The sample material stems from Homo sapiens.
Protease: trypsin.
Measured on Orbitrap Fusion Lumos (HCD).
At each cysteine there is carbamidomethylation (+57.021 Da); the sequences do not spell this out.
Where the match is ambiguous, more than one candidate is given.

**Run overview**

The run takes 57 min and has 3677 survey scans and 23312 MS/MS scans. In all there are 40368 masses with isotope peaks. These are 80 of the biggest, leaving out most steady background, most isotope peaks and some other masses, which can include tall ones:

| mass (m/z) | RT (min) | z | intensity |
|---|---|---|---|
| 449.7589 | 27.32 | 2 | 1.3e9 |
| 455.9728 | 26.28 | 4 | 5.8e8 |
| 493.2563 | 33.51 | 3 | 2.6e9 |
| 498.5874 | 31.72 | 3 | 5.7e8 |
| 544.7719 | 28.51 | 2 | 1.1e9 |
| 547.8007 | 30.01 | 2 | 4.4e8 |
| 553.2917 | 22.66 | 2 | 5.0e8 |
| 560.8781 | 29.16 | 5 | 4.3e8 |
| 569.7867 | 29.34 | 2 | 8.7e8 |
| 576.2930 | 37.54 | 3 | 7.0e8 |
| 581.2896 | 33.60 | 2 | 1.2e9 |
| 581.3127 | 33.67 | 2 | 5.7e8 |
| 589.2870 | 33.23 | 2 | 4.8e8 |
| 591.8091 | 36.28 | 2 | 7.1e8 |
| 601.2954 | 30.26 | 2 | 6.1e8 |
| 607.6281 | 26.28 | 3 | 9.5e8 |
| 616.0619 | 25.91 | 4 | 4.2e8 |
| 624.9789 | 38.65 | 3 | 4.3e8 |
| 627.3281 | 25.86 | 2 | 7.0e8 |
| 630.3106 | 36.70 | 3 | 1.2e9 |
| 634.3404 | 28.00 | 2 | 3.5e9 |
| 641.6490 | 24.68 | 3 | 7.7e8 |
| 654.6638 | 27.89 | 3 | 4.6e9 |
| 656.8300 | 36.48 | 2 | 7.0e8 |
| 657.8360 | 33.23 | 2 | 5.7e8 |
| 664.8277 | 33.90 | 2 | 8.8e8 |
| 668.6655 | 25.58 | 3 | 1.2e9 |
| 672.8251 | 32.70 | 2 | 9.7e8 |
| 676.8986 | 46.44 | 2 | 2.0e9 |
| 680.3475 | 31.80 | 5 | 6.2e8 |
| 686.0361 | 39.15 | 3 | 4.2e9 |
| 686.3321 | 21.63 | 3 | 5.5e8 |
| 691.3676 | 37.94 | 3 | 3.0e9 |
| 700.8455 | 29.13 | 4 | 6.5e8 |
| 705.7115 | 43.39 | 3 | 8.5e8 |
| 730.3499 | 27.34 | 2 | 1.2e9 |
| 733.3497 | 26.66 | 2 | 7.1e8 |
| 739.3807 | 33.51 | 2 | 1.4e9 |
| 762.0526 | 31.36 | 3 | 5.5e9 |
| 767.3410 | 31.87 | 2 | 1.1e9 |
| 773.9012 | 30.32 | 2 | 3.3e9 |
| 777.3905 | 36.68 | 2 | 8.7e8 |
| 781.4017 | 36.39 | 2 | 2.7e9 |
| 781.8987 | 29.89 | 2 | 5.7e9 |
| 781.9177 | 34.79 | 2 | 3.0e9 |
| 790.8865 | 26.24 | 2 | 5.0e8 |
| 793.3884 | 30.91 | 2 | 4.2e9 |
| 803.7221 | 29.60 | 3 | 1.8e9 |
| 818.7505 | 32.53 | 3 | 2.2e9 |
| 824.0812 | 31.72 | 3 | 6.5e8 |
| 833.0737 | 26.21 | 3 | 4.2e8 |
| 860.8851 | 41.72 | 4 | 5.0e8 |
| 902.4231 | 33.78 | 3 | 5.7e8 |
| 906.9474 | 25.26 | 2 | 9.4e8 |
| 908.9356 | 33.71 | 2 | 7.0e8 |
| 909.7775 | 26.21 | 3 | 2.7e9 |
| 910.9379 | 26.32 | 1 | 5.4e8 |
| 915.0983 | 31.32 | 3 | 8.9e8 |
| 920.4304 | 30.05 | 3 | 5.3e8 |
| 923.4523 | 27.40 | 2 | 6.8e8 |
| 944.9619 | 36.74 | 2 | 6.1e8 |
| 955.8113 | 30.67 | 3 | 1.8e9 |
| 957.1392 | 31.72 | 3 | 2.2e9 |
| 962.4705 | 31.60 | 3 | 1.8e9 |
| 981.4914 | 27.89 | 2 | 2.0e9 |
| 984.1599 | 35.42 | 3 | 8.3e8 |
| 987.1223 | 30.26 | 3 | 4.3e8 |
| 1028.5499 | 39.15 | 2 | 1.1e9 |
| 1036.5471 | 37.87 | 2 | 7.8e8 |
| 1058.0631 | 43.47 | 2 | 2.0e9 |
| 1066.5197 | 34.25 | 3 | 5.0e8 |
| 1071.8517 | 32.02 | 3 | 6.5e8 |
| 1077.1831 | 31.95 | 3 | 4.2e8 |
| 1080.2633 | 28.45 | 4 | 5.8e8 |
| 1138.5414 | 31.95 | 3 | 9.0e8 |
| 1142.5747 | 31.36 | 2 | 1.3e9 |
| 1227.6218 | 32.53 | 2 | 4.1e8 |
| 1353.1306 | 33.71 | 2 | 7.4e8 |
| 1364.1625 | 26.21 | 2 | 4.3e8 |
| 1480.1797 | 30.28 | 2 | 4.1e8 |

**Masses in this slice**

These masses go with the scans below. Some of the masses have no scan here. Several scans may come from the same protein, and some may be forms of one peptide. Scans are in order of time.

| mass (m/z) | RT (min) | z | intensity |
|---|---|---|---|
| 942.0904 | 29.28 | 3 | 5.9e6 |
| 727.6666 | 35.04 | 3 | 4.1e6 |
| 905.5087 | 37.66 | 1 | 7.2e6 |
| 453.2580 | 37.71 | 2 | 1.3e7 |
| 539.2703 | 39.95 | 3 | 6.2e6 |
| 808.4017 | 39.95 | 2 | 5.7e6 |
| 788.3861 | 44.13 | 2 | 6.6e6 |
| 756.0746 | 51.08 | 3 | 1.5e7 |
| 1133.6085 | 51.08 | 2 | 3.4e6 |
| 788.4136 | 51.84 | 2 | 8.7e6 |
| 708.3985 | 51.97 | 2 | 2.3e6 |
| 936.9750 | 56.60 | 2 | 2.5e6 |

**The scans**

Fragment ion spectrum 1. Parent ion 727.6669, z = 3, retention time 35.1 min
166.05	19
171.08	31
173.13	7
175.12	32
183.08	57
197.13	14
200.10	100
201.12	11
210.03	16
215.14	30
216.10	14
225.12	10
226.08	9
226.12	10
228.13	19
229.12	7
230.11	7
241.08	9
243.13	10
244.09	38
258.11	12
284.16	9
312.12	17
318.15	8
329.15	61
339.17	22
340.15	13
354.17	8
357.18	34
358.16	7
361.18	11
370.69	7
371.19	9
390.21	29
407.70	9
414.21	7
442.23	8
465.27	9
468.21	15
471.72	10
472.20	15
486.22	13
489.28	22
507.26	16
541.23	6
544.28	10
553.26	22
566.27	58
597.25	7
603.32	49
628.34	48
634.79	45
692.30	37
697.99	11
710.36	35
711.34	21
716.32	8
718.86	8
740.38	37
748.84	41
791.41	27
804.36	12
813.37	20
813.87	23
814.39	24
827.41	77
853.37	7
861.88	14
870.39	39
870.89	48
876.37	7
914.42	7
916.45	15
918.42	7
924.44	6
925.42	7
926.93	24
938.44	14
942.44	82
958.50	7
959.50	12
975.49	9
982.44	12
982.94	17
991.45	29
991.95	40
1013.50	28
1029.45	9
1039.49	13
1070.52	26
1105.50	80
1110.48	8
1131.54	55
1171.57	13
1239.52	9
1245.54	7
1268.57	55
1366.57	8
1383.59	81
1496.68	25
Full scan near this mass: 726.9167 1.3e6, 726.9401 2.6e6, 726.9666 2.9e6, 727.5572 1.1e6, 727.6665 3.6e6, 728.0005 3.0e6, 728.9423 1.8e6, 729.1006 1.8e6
Candidate peptides:
* AQELNELDYYDSHNVNTR 0.99
From: Alpha-actinin-4 (ACTN4, O43707)
Ions assigned: 175.12 y1, 390.21 y3, 489.28 y4, 603.32 y5, 740.38 y6, 370.69 y6++, 827.41 y7, 414.21 y7++, 942.44 y8, 471.72 y8++, 1105.50 y9, 553.26 y9++, 1268.57 y10, 634.79 y10++, 1383.59 y11, 692.30 y11++, 1496.68 y12, 748.84 y12++, 813.37 y13++, 870.39 y14++, 926.93 y15++, 991.45 y16++, 200.10 b2, 329.15 b3, 442.23 b4, 924.44 y8-H2O, 925.42 y8-NH3, 1366.57 y11-NH3, 804.36 y13-H2O++, 861.88 y14-NH3++, 918.42 y15-NH3++, 982.44 y16-H2O++, 982.94 y16-NH3++, 183.08 b2-NH3, 312.12 b3-NH3, 201.12 int(LD-CO), 215.14 int(EL-CO), 216.10 int(NT), 225.12 int(EL-H2O), 226.08 int(NE-H2O), 228.13 int(LN), 229.12 int(LD), 230.11 int(QE-CO), 243.13 int(EL), 244.09 int(NE), 258.11 int(QE), 339.17 int(ELN-H2O), 340.15 int(ELD-H2O), 357.18 int(ELN), 358.16 int(ELD), 371.19 int(QEL), 472.20 int(NELD), 486.22 int(ELNE), 813.87 y13++ iso1, 870.89 y14++ iso1, 991.95 y16++ iso1

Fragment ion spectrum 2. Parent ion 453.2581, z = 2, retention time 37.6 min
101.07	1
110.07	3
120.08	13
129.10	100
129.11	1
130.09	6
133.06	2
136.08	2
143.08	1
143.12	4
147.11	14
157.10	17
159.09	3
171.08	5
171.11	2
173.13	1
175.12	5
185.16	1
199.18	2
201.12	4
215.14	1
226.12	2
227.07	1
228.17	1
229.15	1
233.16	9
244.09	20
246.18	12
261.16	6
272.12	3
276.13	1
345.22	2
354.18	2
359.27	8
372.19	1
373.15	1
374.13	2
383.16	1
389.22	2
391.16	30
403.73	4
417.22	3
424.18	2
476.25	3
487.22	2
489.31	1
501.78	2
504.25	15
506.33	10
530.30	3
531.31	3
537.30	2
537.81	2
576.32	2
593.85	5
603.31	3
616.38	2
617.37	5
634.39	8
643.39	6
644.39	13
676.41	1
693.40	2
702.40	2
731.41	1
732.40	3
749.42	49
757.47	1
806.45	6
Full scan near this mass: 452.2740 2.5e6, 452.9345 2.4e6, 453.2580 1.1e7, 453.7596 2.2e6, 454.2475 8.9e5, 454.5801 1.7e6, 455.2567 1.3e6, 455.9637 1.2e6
Candidate peptides:
* GVDQFLVK 0.99
From: Elongation factor 2 (EEF2, P13639)
Ions assigned: 147.11 y1, 246.18 y2, 359.27 y3, 506.33 y4, 634.39 y5, 749.42 y6, 157.10 b2, 272.12 b3, 130.09 y1-NH3, 228.17 y2-H2O, 229.15 y2-NH3, 617.37 y5-NH3, 731.41 y6-H2O, 732.40 y6-NH3, 383.16 b4-NH3, 129.10 a2, 233.16 int(FL-CO), 244.09 int(DQ), 261.16 int(FL), 276.13 int(QF), 389.22 int(QFL), 391.16 int(DQF), 504.25 int(DQFL), 101.07 imm. Q, 120.08 imm. F

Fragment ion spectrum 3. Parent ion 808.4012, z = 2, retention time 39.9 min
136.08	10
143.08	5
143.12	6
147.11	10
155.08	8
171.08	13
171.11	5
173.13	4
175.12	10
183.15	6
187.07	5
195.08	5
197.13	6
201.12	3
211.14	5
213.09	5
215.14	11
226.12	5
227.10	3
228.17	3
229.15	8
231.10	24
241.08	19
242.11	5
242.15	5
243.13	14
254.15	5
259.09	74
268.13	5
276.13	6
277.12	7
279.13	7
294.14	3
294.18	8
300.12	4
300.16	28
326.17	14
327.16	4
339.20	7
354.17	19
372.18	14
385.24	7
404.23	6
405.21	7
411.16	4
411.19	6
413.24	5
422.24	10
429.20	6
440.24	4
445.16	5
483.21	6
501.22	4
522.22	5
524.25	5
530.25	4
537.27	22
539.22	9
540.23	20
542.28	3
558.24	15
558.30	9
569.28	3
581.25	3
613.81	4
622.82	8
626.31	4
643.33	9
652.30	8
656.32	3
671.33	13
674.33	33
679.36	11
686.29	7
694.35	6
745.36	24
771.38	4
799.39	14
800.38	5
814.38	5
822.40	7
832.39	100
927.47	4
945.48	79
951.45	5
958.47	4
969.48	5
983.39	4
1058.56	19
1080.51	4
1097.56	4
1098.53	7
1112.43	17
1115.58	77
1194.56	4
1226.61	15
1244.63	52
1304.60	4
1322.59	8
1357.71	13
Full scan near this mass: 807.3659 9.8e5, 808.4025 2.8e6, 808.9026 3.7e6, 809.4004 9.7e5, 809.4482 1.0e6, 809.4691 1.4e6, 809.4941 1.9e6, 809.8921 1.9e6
Candidate peptides:
* EEIEGLISAHDQFK 0.99
From: Alpha-actinin-4 (ACTN4, O43707)
Ions assigned: 147.11 y1, 294.18 y2, 422.24 y3, 537.27 y4, 674.33 y5, 745.36 y6, 832.39 y7, 945.48 y8, 1058.56 y9, 1115.58 y10, 558.30 y10++, 1244.63 y11, 622.82 y11++, 1357.71 y12, 679.36 y12++, 259.09 b2, 372.18 b3, 501.22 b4, 558.24 b5, 671.33 b6, 1194.56 b11, 404.23 y3-H2O, 405.21 y3-NH3, 656.32 y5-H2O, 814.38 y7-H2O, 927.47 y8-H2O, 1226.61 y11-H2O, 613.81 y11-H2O++, 241.08 b2-H2O, 354.17 b3-H2O, 483.21 b4-H2O, 540.23 b5-H2O, 1304.60 b12-H2O, 231.10 a2, 530.25 a5, 643.33 a6, 143.12 int(GL-CO), 171.11 int(GL), 173.13 int(IS-CO), 187.07 int(EG), 201.12 int(IS), 215.14 int(EI-CO), 243.13 int(EI), 276.13 int(QF), 300.16 int(IEG), 385.24 int(LISA), 411.16 int(SAHD), 413.24 int(IEGL), 429.20 int(EIEG)

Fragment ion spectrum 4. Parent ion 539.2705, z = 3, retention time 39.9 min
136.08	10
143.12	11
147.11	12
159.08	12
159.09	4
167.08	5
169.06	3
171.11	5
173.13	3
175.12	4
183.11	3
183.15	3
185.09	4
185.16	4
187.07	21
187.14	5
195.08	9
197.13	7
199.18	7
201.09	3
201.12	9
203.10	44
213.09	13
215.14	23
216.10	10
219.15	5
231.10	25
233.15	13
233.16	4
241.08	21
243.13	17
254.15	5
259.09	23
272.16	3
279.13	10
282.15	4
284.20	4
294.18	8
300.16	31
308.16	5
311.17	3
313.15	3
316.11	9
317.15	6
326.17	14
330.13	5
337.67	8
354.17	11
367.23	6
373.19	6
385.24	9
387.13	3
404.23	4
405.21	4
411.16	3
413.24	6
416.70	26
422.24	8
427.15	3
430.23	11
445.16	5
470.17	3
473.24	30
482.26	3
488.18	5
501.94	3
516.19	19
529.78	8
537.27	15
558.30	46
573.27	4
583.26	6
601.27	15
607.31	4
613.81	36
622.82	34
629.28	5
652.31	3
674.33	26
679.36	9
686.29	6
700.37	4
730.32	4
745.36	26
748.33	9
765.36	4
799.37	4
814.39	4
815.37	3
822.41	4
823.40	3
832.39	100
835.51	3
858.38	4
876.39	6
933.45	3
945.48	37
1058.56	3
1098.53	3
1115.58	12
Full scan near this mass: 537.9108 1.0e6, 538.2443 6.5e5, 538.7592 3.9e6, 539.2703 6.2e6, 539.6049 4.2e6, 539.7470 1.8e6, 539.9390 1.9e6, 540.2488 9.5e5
The same neutral mass as scan 3, in a different charge state and at about the same time. The peaks in common include scan 3's y6, y7, y8, y9, y10, y10++, y11++ and y12++.
Candidate peptides:
* EEIEGLISAHDQFK 0.99
From: Alpha-actinin-4 (ACTN4, O43707)
Ions assigned: 147.11 y1, 294.18 y2, 422.24 y3, 537.27 y4, 674.33 y5, 337.67 y5++, 745.36 y6, 373.19 y6++, 832.39 y7, 416.70 y7++, 945.48 y8, 473.24 y8++, 1058.56 y9, 529.78 y9++, 1115.58 y10, 558.30 y10++, 622.82 y11++, 679.36 y12++, 259.09 b2, 404.23 y3-H2O, 405.21 y3-NH3, 814.39 y7-H2O, 815.37 y7-NH3, 613.81 y11-H2O++, 241.08 b2-H2O, 354.17 b3-H2O, 231.10 a2, 143.12 int(GL-CO), 159.08 int(SA), 169.06 int(EG-H2O), 171.11 int(GL), 173.13 int(IS-CO), 183.11 int(IS-H2O), 187.07 int(EG), 201.12 int(IS), 215.14 int(EI-CO), 243.13 int(EI), 254.15 int(ISA-H2O), 272.16 int(ISA), 282.15 int(IEG-H2O), 284.20 int(GLI), 300.16 int(IEG), 385.24 int(LISA), 411.16 int(SAHD), 413.24 int(IEGL)

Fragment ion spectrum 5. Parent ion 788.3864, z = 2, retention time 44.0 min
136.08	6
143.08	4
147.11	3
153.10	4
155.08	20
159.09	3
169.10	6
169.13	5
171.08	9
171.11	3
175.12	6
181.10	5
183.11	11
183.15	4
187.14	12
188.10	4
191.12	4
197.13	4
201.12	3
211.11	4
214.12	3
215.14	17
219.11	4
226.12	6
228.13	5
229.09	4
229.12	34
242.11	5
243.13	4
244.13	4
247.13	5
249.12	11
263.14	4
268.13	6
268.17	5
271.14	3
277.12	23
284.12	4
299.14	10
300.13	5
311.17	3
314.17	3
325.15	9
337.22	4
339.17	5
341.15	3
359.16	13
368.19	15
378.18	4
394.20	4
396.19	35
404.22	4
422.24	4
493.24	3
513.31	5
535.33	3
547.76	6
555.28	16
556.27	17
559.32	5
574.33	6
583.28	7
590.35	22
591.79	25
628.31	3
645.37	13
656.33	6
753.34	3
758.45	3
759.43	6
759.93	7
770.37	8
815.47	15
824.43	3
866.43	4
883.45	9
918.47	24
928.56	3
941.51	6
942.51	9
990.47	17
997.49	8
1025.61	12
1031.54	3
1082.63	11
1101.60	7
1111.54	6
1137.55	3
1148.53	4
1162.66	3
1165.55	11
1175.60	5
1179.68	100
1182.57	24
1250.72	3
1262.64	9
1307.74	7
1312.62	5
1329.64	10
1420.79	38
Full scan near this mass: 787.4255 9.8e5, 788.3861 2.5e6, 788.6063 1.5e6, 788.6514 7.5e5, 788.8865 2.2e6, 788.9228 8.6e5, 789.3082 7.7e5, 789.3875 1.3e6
Candidate peptides:
* KDDPVTNLNNAFEV 0.99
From: Alpha-actinin-4 (ACTN4, O43707)
Ions assigned: 247.13 y2, 394.20 y3, 244.13 b2, 359.16 b3, 555.28 b5, 656.33 b6, 770.37 b7, 883.45 b8, 997.49 b9, 1111.54 b10, 556.27 b10++, 1182.57 b11, 591.79 b11++, 1329.64 b12, 229.12 y2-H2O, 226.12 b2-H2O, 341.15 b3-H2O, 753.34 b7-NH3, 866.43 b8-NH3, 547.76 b10-NH3++, 1165.55 b11-NH3, 583.28 b11-NH3++, 1312.62 b12-NH3, 300.13 int(NNA)

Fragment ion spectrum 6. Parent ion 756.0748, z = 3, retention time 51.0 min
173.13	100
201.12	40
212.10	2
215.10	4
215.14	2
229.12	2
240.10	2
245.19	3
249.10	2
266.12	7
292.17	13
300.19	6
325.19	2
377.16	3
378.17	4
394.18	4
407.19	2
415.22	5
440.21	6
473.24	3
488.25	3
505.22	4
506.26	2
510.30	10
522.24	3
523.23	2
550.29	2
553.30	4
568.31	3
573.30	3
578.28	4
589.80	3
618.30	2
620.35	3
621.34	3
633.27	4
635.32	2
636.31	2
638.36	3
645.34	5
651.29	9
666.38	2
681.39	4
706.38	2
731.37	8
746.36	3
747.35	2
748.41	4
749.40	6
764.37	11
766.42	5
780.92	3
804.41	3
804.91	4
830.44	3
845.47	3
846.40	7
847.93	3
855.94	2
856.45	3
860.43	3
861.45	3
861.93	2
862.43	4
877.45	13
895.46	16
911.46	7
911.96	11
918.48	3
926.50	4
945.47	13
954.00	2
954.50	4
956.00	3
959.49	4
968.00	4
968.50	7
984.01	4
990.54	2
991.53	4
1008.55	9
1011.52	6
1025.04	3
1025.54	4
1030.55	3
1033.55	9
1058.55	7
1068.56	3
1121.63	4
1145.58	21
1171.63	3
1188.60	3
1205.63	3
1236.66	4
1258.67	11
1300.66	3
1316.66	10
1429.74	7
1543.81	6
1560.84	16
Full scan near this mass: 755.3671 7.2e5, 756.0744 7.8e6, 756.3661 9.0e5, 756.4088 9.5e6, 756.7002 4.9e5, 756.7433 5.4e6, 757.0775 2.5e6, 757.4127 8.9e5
Candidate peptides:
* SIVDYKPNLDLLEQQHQLI 0.99
From: Alpha-actinin-4 (ACTN4, O43707)
Ions assigned: 245.19 y2, 510.30 y4, 638.36 y5, 766.42 y6, 895.46 y7, 1008.55 y8, 1121.63 y9, 1236.66 y10, 1560.84 y13, 780.92 y13++, 926.50 y15++, 984.01 y16++, 1033.55 y17++, 201.12 b2, 300.19 b3, 415.22 b4, 578.28 b5, 706.38 b6, 1030.55 b9, 1145.58 b10, 573.30 b10++, 1258.67 b11, 1011.52 b17++, 621.34 y5-NH3, 749.40 y6-NH3, 877.45 y7-H2O, 990.54 y8-H2O, 991.53 y8-NH3, 1543.81 y13-NH3, 1025.04 y17-NH3++, 173.13 a2, 550.29 a5, 212.10 int(PN), 215.10 int(VD), 229.12 int(LD), 266.12 int(QH), 292.17 int(YK), 325.19 int(PNL), 378.17 int(VDY), 394.18 int(QQH), 407.19 int(DYK), 440.21 int(PNLD), 506.26 int(VDYK), 522.24 int(QQHQ), 523.23 int(EQQH), 553.30 int(PNLDL), 666.38 int(PNLDLL), 1025.54 y17-NH3++ iso1

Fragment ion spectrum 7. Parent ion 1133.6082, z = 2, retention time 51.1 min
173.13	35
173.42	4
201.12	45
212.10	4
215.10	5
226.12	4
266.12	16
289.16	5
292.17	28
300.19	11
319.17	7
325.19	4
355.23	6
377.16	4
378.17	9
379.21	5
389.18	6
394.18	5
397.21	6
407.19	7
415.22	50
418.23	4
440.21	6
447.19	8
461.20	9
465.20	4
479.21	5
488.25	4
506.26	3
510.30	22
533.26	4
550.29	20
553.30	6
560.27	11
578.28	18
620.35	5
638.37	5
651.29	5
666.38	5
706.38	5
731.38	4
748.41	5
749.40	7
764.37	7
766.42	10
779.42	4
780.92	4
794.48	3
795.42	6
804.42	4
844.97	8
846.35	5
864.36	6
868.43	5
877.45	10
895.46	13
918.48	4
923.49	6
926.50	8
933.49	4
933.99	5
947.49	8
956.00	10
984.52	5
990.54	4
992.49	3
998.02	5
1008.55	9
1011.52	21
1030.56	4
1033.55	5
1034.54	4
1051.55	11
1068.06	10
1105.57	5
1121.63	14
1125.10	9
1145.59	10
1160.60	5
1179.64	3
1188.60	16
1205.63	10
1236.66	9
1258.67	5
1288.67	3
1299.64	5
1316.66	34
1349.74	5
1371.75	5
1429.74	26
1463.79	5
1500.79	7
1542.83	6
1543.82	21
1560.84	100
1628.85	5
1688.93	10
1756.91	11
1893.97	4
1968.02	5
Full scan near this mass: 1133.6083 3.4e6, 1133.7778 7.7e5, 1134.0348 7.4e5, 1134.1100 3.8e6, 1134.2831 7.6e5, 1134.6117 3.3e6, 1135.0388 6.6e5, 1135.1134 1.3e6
The same neutral mass as scan 6, in a different charge state and at about the same time. Recurring here: scan 6's y7, y8, y9, y10, y13, y13++, y15++ and y17++.
Candidate peptides:
* SIVDYKPNLDLLEQQHQLI 0.99
From: Alpha-actinin-4 (ACTN4, O43707)
Ions assigned: 510.30 y4, 638.37 y5, 766.42 y6, 895.46 y7, 1008.55 y8, 1121.63 y9, 1236.66 y10, 1349.74 y11, 1463.79 y12, 1560.84 y13, 780.92 y13++, 1688.93 y14, 844.97 y14++, 926.50 y15++, 1033.55 y17++, 201.12 b2, 300.19 b3, 415.22 b4, 578.28 b5, 706.38 b6, 1030.56 b9, 1145.59 b10, 1258.67 b11, 1371.75 b12, 1500.79 b13, 1628.85 b14, 1756.91 b15, 1893.97 b16, 947.49 b16++, 1011.52 b17++, 1068.06 b18++, 355.23 y3-H2O, 749.40 y6-NH3, 877.45 y7-H2O, 990.54 y8-H2O, 1542.83 y13-H2O, 1543.82 y13-NH3, 397.21 b4-H2O, 560.27 b5-H2O, 173.13 a2, 550.29 a5, 1125.10 p-NH3++, 212.10 int(PN), 215.10 int(VD), 266.12 int(QH), 292.17 int(YK), 325.19 int(PNL), 378.17 int(VDY), 379.21 int(HQL), 394.18 int(QQH), 407.19 int(DYK), 440.21 int(PNLD), 506.26 int(VDYK), 553.30 int(PNLDL), 666.38 int(PNLDLL)

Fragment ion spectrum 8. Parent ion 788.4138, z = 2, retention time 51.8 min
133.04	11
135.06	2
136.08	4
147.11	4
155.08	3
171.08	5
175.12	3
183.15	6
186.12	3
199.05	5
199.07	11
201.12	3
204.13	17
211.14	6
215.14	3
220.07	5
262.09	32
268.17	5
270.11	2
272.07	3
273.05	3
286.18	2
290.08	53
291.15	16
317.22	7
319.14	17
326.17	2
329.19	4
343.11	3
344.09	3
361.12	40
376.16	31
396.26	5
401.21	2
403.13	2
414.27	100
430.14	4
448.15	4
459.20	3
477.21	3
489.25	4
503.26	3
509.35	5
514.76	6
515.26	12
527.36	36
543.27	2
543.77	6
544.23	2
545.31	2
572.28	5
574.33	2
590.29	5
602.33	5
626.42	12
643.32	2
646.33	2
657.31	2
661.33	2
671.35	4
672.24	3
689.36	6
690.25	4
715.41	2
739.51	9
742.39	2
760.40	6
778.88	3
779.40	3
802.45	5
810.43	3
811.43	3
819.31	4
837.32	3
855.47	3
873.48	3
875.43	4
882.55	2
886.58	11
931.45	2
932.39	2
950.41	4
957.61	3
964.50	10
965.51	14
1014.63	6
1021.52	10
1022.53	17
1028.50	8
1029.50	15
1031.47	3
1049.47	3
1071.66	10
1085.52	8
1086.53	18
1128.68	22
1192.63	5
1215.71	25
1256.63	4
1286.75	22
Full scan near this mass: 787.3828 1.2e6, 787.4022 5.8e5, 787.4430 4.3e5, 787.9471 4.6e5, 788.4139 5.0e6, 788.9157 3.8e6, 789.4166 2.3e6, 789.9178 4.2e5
Candidate peptides:
* CEASGGGAFLVLPLGK 0.99
From: Coronin-1A (CORO1A, P31146)
Ions assigned: 147.11 y1, 204.13 y2, 317.22 y3, 414.27 y4, 527.36 y5, 626.42 y6, 739.51 y7, 886.58 y8, 957.61 y9, 1014.63 y10, 1071.66 y11, 1128.68 y12, 1215.71 y13, 1286.75 y14, 290.08 b2, 361.12 b3, 448.15 b4, 690.25 b8, 837.32 b9, 950.41 b10, 1049.47 b11, 186.12 y2-H2O, 396.26 y4-H2O, 272.07 b2-H2O, 343.11 b3-H2O, 430.14 b4-H2O, 672.24 b8-H2O, 819.31 b9-H2O, 932.39 b10-H2O, 1031.47 b11-H2O, 133.04 a1, 262.09 a2, 183.15 int(LP-CO), 211.14 int(LP), 268.17 int(PLG)

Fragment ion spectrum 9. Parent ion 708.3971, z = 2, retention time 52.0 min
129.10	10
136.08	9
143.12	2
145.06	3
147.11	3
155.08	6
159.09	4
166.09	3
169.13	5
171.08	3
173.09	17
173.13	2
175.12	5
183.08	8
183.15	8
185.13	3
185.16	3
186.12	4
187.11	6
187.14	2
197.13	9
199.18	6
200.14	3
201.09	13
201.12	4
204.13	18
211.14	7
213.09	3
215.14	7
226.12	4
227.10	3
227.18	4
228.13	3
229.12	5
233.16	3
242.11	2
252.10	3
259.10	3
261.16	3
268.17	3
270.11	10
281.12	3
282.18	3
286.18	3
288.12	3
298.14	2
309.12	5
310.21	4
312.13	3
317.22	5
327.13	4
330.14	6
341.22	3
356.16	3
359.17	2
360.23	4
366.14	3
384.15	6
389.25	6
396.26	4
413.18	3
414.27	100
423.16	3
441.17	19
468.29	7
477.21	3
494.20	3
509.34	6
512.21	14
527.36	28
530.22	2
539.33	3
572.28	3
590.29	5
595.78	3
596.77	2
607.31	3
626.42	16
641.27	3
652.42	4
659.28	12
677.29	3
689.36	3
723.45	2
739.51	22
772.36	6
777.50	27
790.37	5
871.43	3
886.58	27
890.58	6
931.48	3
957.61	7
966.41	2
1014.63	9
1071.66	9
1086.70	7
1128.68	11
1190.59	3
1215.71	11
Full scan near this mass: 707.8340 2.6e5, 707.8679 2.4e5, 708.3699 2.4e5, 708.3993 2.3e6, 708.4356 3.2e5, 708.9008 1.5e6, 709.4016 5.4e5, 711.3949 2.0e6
Relative to scan 8, this peptide measures about 160.03 Da lighter. Shared peaks include that scan's y6, y7, y8, y9, y10, y11, y12 and y13. Moved by the same mass: that scan's b3 to 201.09 (b2 here), b4 to 288.12 (b3 here), b8 to 530.22 (b7 here), b9 to 677.29 (b8 here), b10 to 790.37 (b9 here).
Candidate peptides:
* EASGGGAFLVLPLGK 0.99
From: Coronin-1A (CORO1A, P31146)
Ions assigned: 147.11 y1, 204.13 y2, 317.22 y3, 414.27 y4, 527.36 y5, 626.42 y6, 739.51 y7, 886.58 y8, 957.61 y9, 1014.63 y10, 1071.66 y11, 1128.68 y12, 1215.71 y13, 201.09 b2, 288.12 b3, 530.22 b7, 677.29 b8, 790.37 b9, 129.10 y1-H2O, 186.12 y2-H2O, 187.11 y2-NH3, 396.26 y4-H2O, 183.08 b2-H2O, 270.11 b3-H2O, 327.13 b4-H2O, 384.15 b5-H2O, 441.17 b6-H2O, 512.21 b7-H2O, 659.28 b8-H2O, 772.36 b9-H2O, 871.43 b10-H2O, 173.09 a2, 145.06 int(SG), 183.15 int(LP-CO), 211.14 int(LP), 233.16 int(FL-CO), 259.10 int(SGGG), 261.16 int(FL), 268.17 int(PLG), 310.21 int(VLP), 360.23 int(FLV)

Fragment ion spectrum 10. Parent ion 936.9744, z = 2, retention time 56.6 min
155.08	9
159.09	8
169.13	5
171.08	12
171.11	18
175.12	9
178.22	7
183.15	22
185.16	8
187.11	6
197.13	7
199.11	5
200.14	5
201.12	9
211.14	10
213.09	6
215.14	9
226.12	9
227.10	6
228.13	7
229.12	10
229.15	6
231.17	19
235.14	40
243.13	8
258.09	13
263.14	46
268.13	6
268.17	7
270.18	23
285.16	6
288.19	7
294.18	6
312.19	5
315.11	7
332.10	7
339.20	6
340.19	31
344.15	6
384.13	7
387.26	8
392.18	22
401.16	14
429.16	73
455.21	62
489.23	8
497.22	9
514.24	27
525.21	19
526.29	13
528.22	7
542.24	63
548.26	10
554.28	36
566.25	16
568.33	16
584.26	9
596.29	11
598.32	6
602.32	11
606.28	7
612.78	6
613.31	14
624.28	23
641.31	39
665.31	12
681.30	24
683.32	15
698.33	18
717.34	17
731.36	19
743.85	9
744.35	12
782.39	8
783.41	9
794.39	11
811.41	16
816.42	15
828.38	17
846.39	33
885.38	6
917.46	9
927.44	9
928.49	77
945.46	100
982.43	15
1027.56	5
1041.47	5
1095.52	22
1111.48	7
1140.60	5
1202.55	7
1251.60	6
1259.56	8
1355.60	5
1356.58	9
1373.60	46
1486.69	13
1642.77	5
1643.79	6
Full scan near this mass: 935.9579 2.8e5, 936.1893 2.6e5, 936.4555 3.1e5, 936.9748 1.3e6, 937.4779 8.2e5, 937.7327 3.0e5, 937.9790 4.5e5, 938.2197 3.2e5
Candidate peptides:
* YVEPIEDVPCGNIVGLV 0.99
From: Elongation factor 2 (EEF2, P13639)
Ions assigned: 231.17 y2, 288.19 y3, 387.26 y4, 928.49 y9, 1027.56 y10, 263.14 b2, 392.18 b3, 489.23 b4, 602.32 b5, 731.36 b6, 846.39 b7, 945.46 b8, 1202.55 b10, 1259.56 b11, 1373.60 b12, 1486.69 b13, 1642.77 b15, 270.18 y3-H2O, 828.38 b7-H2O, 927.44 b8-H2O, 1355.60 b12-H2O, 1356.58 b12-NH3, 235.14 a2, 917.46 a8, 285.16 int(GNI), 315.11 int(PCG), 332.10 int(CGN), 340.19 int(EPI), 344.15 int(EDV), 429.16 int(PCGN), 455.21 int(PIED), 542.24 int(PCGNI), 554.28 int(PIEDV), 641.31 int(PCGNIV), 1643.79 b15 iso1

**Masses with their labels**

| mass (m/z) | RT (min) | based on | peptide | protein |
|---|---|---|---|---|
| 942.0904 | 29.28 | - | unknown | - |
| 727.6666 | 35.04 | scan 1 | AQELNELDYYDSHNVNTR | ACTN4 |
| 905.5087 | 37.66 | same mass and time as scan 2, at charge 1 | GVDQFLVK | EEF2 |
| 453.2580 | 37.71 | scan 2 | GVDQFLVK | EEF2 |
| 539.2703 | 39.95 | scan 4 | EEIEGLISAHDQFK | ACTN4 |
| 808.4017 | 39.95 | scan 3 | EEIEGLISAHDQFK | ACTN4 |
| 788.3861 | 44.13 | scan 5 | KDDPVTNLNNAFEV | ACTN4 |
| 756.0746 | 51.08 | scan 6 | SIVDYKPNLDLLEQQHQLI | ACTN4 |
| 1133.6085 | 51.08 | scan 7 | SIVDYKPNLDLLEQQHQLI | ACTN4 |
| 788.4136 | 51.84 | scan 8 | CEASGGGAFLVLPLGK | CORO1A |
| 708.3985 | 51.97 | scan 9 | EASGGGAFLVLPLGK | CORO1A |
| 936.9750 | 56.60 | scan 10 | YVEPIEDVPCGNIVGLV | EEF2 |

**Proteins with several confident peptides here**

- Scans 1, 3, 4, 5, 6 and 7: 4 peptides of Alpha-actinin-4 (ACTN4, O43707). These scans cover residues 217-230, 477-494, 561-574 and 696-714 of its 911 residues.
- Scans 2 and 10: 2 peptides of Elongation factor 2 (EEF2, P13639). These scans cover residues 457-481 of its 858 residues.
- Scans 8 and 9: 2 peptides of Coronin-1A (CORO1A, P31146). These scans cover residues 51-66 of its 461 residues.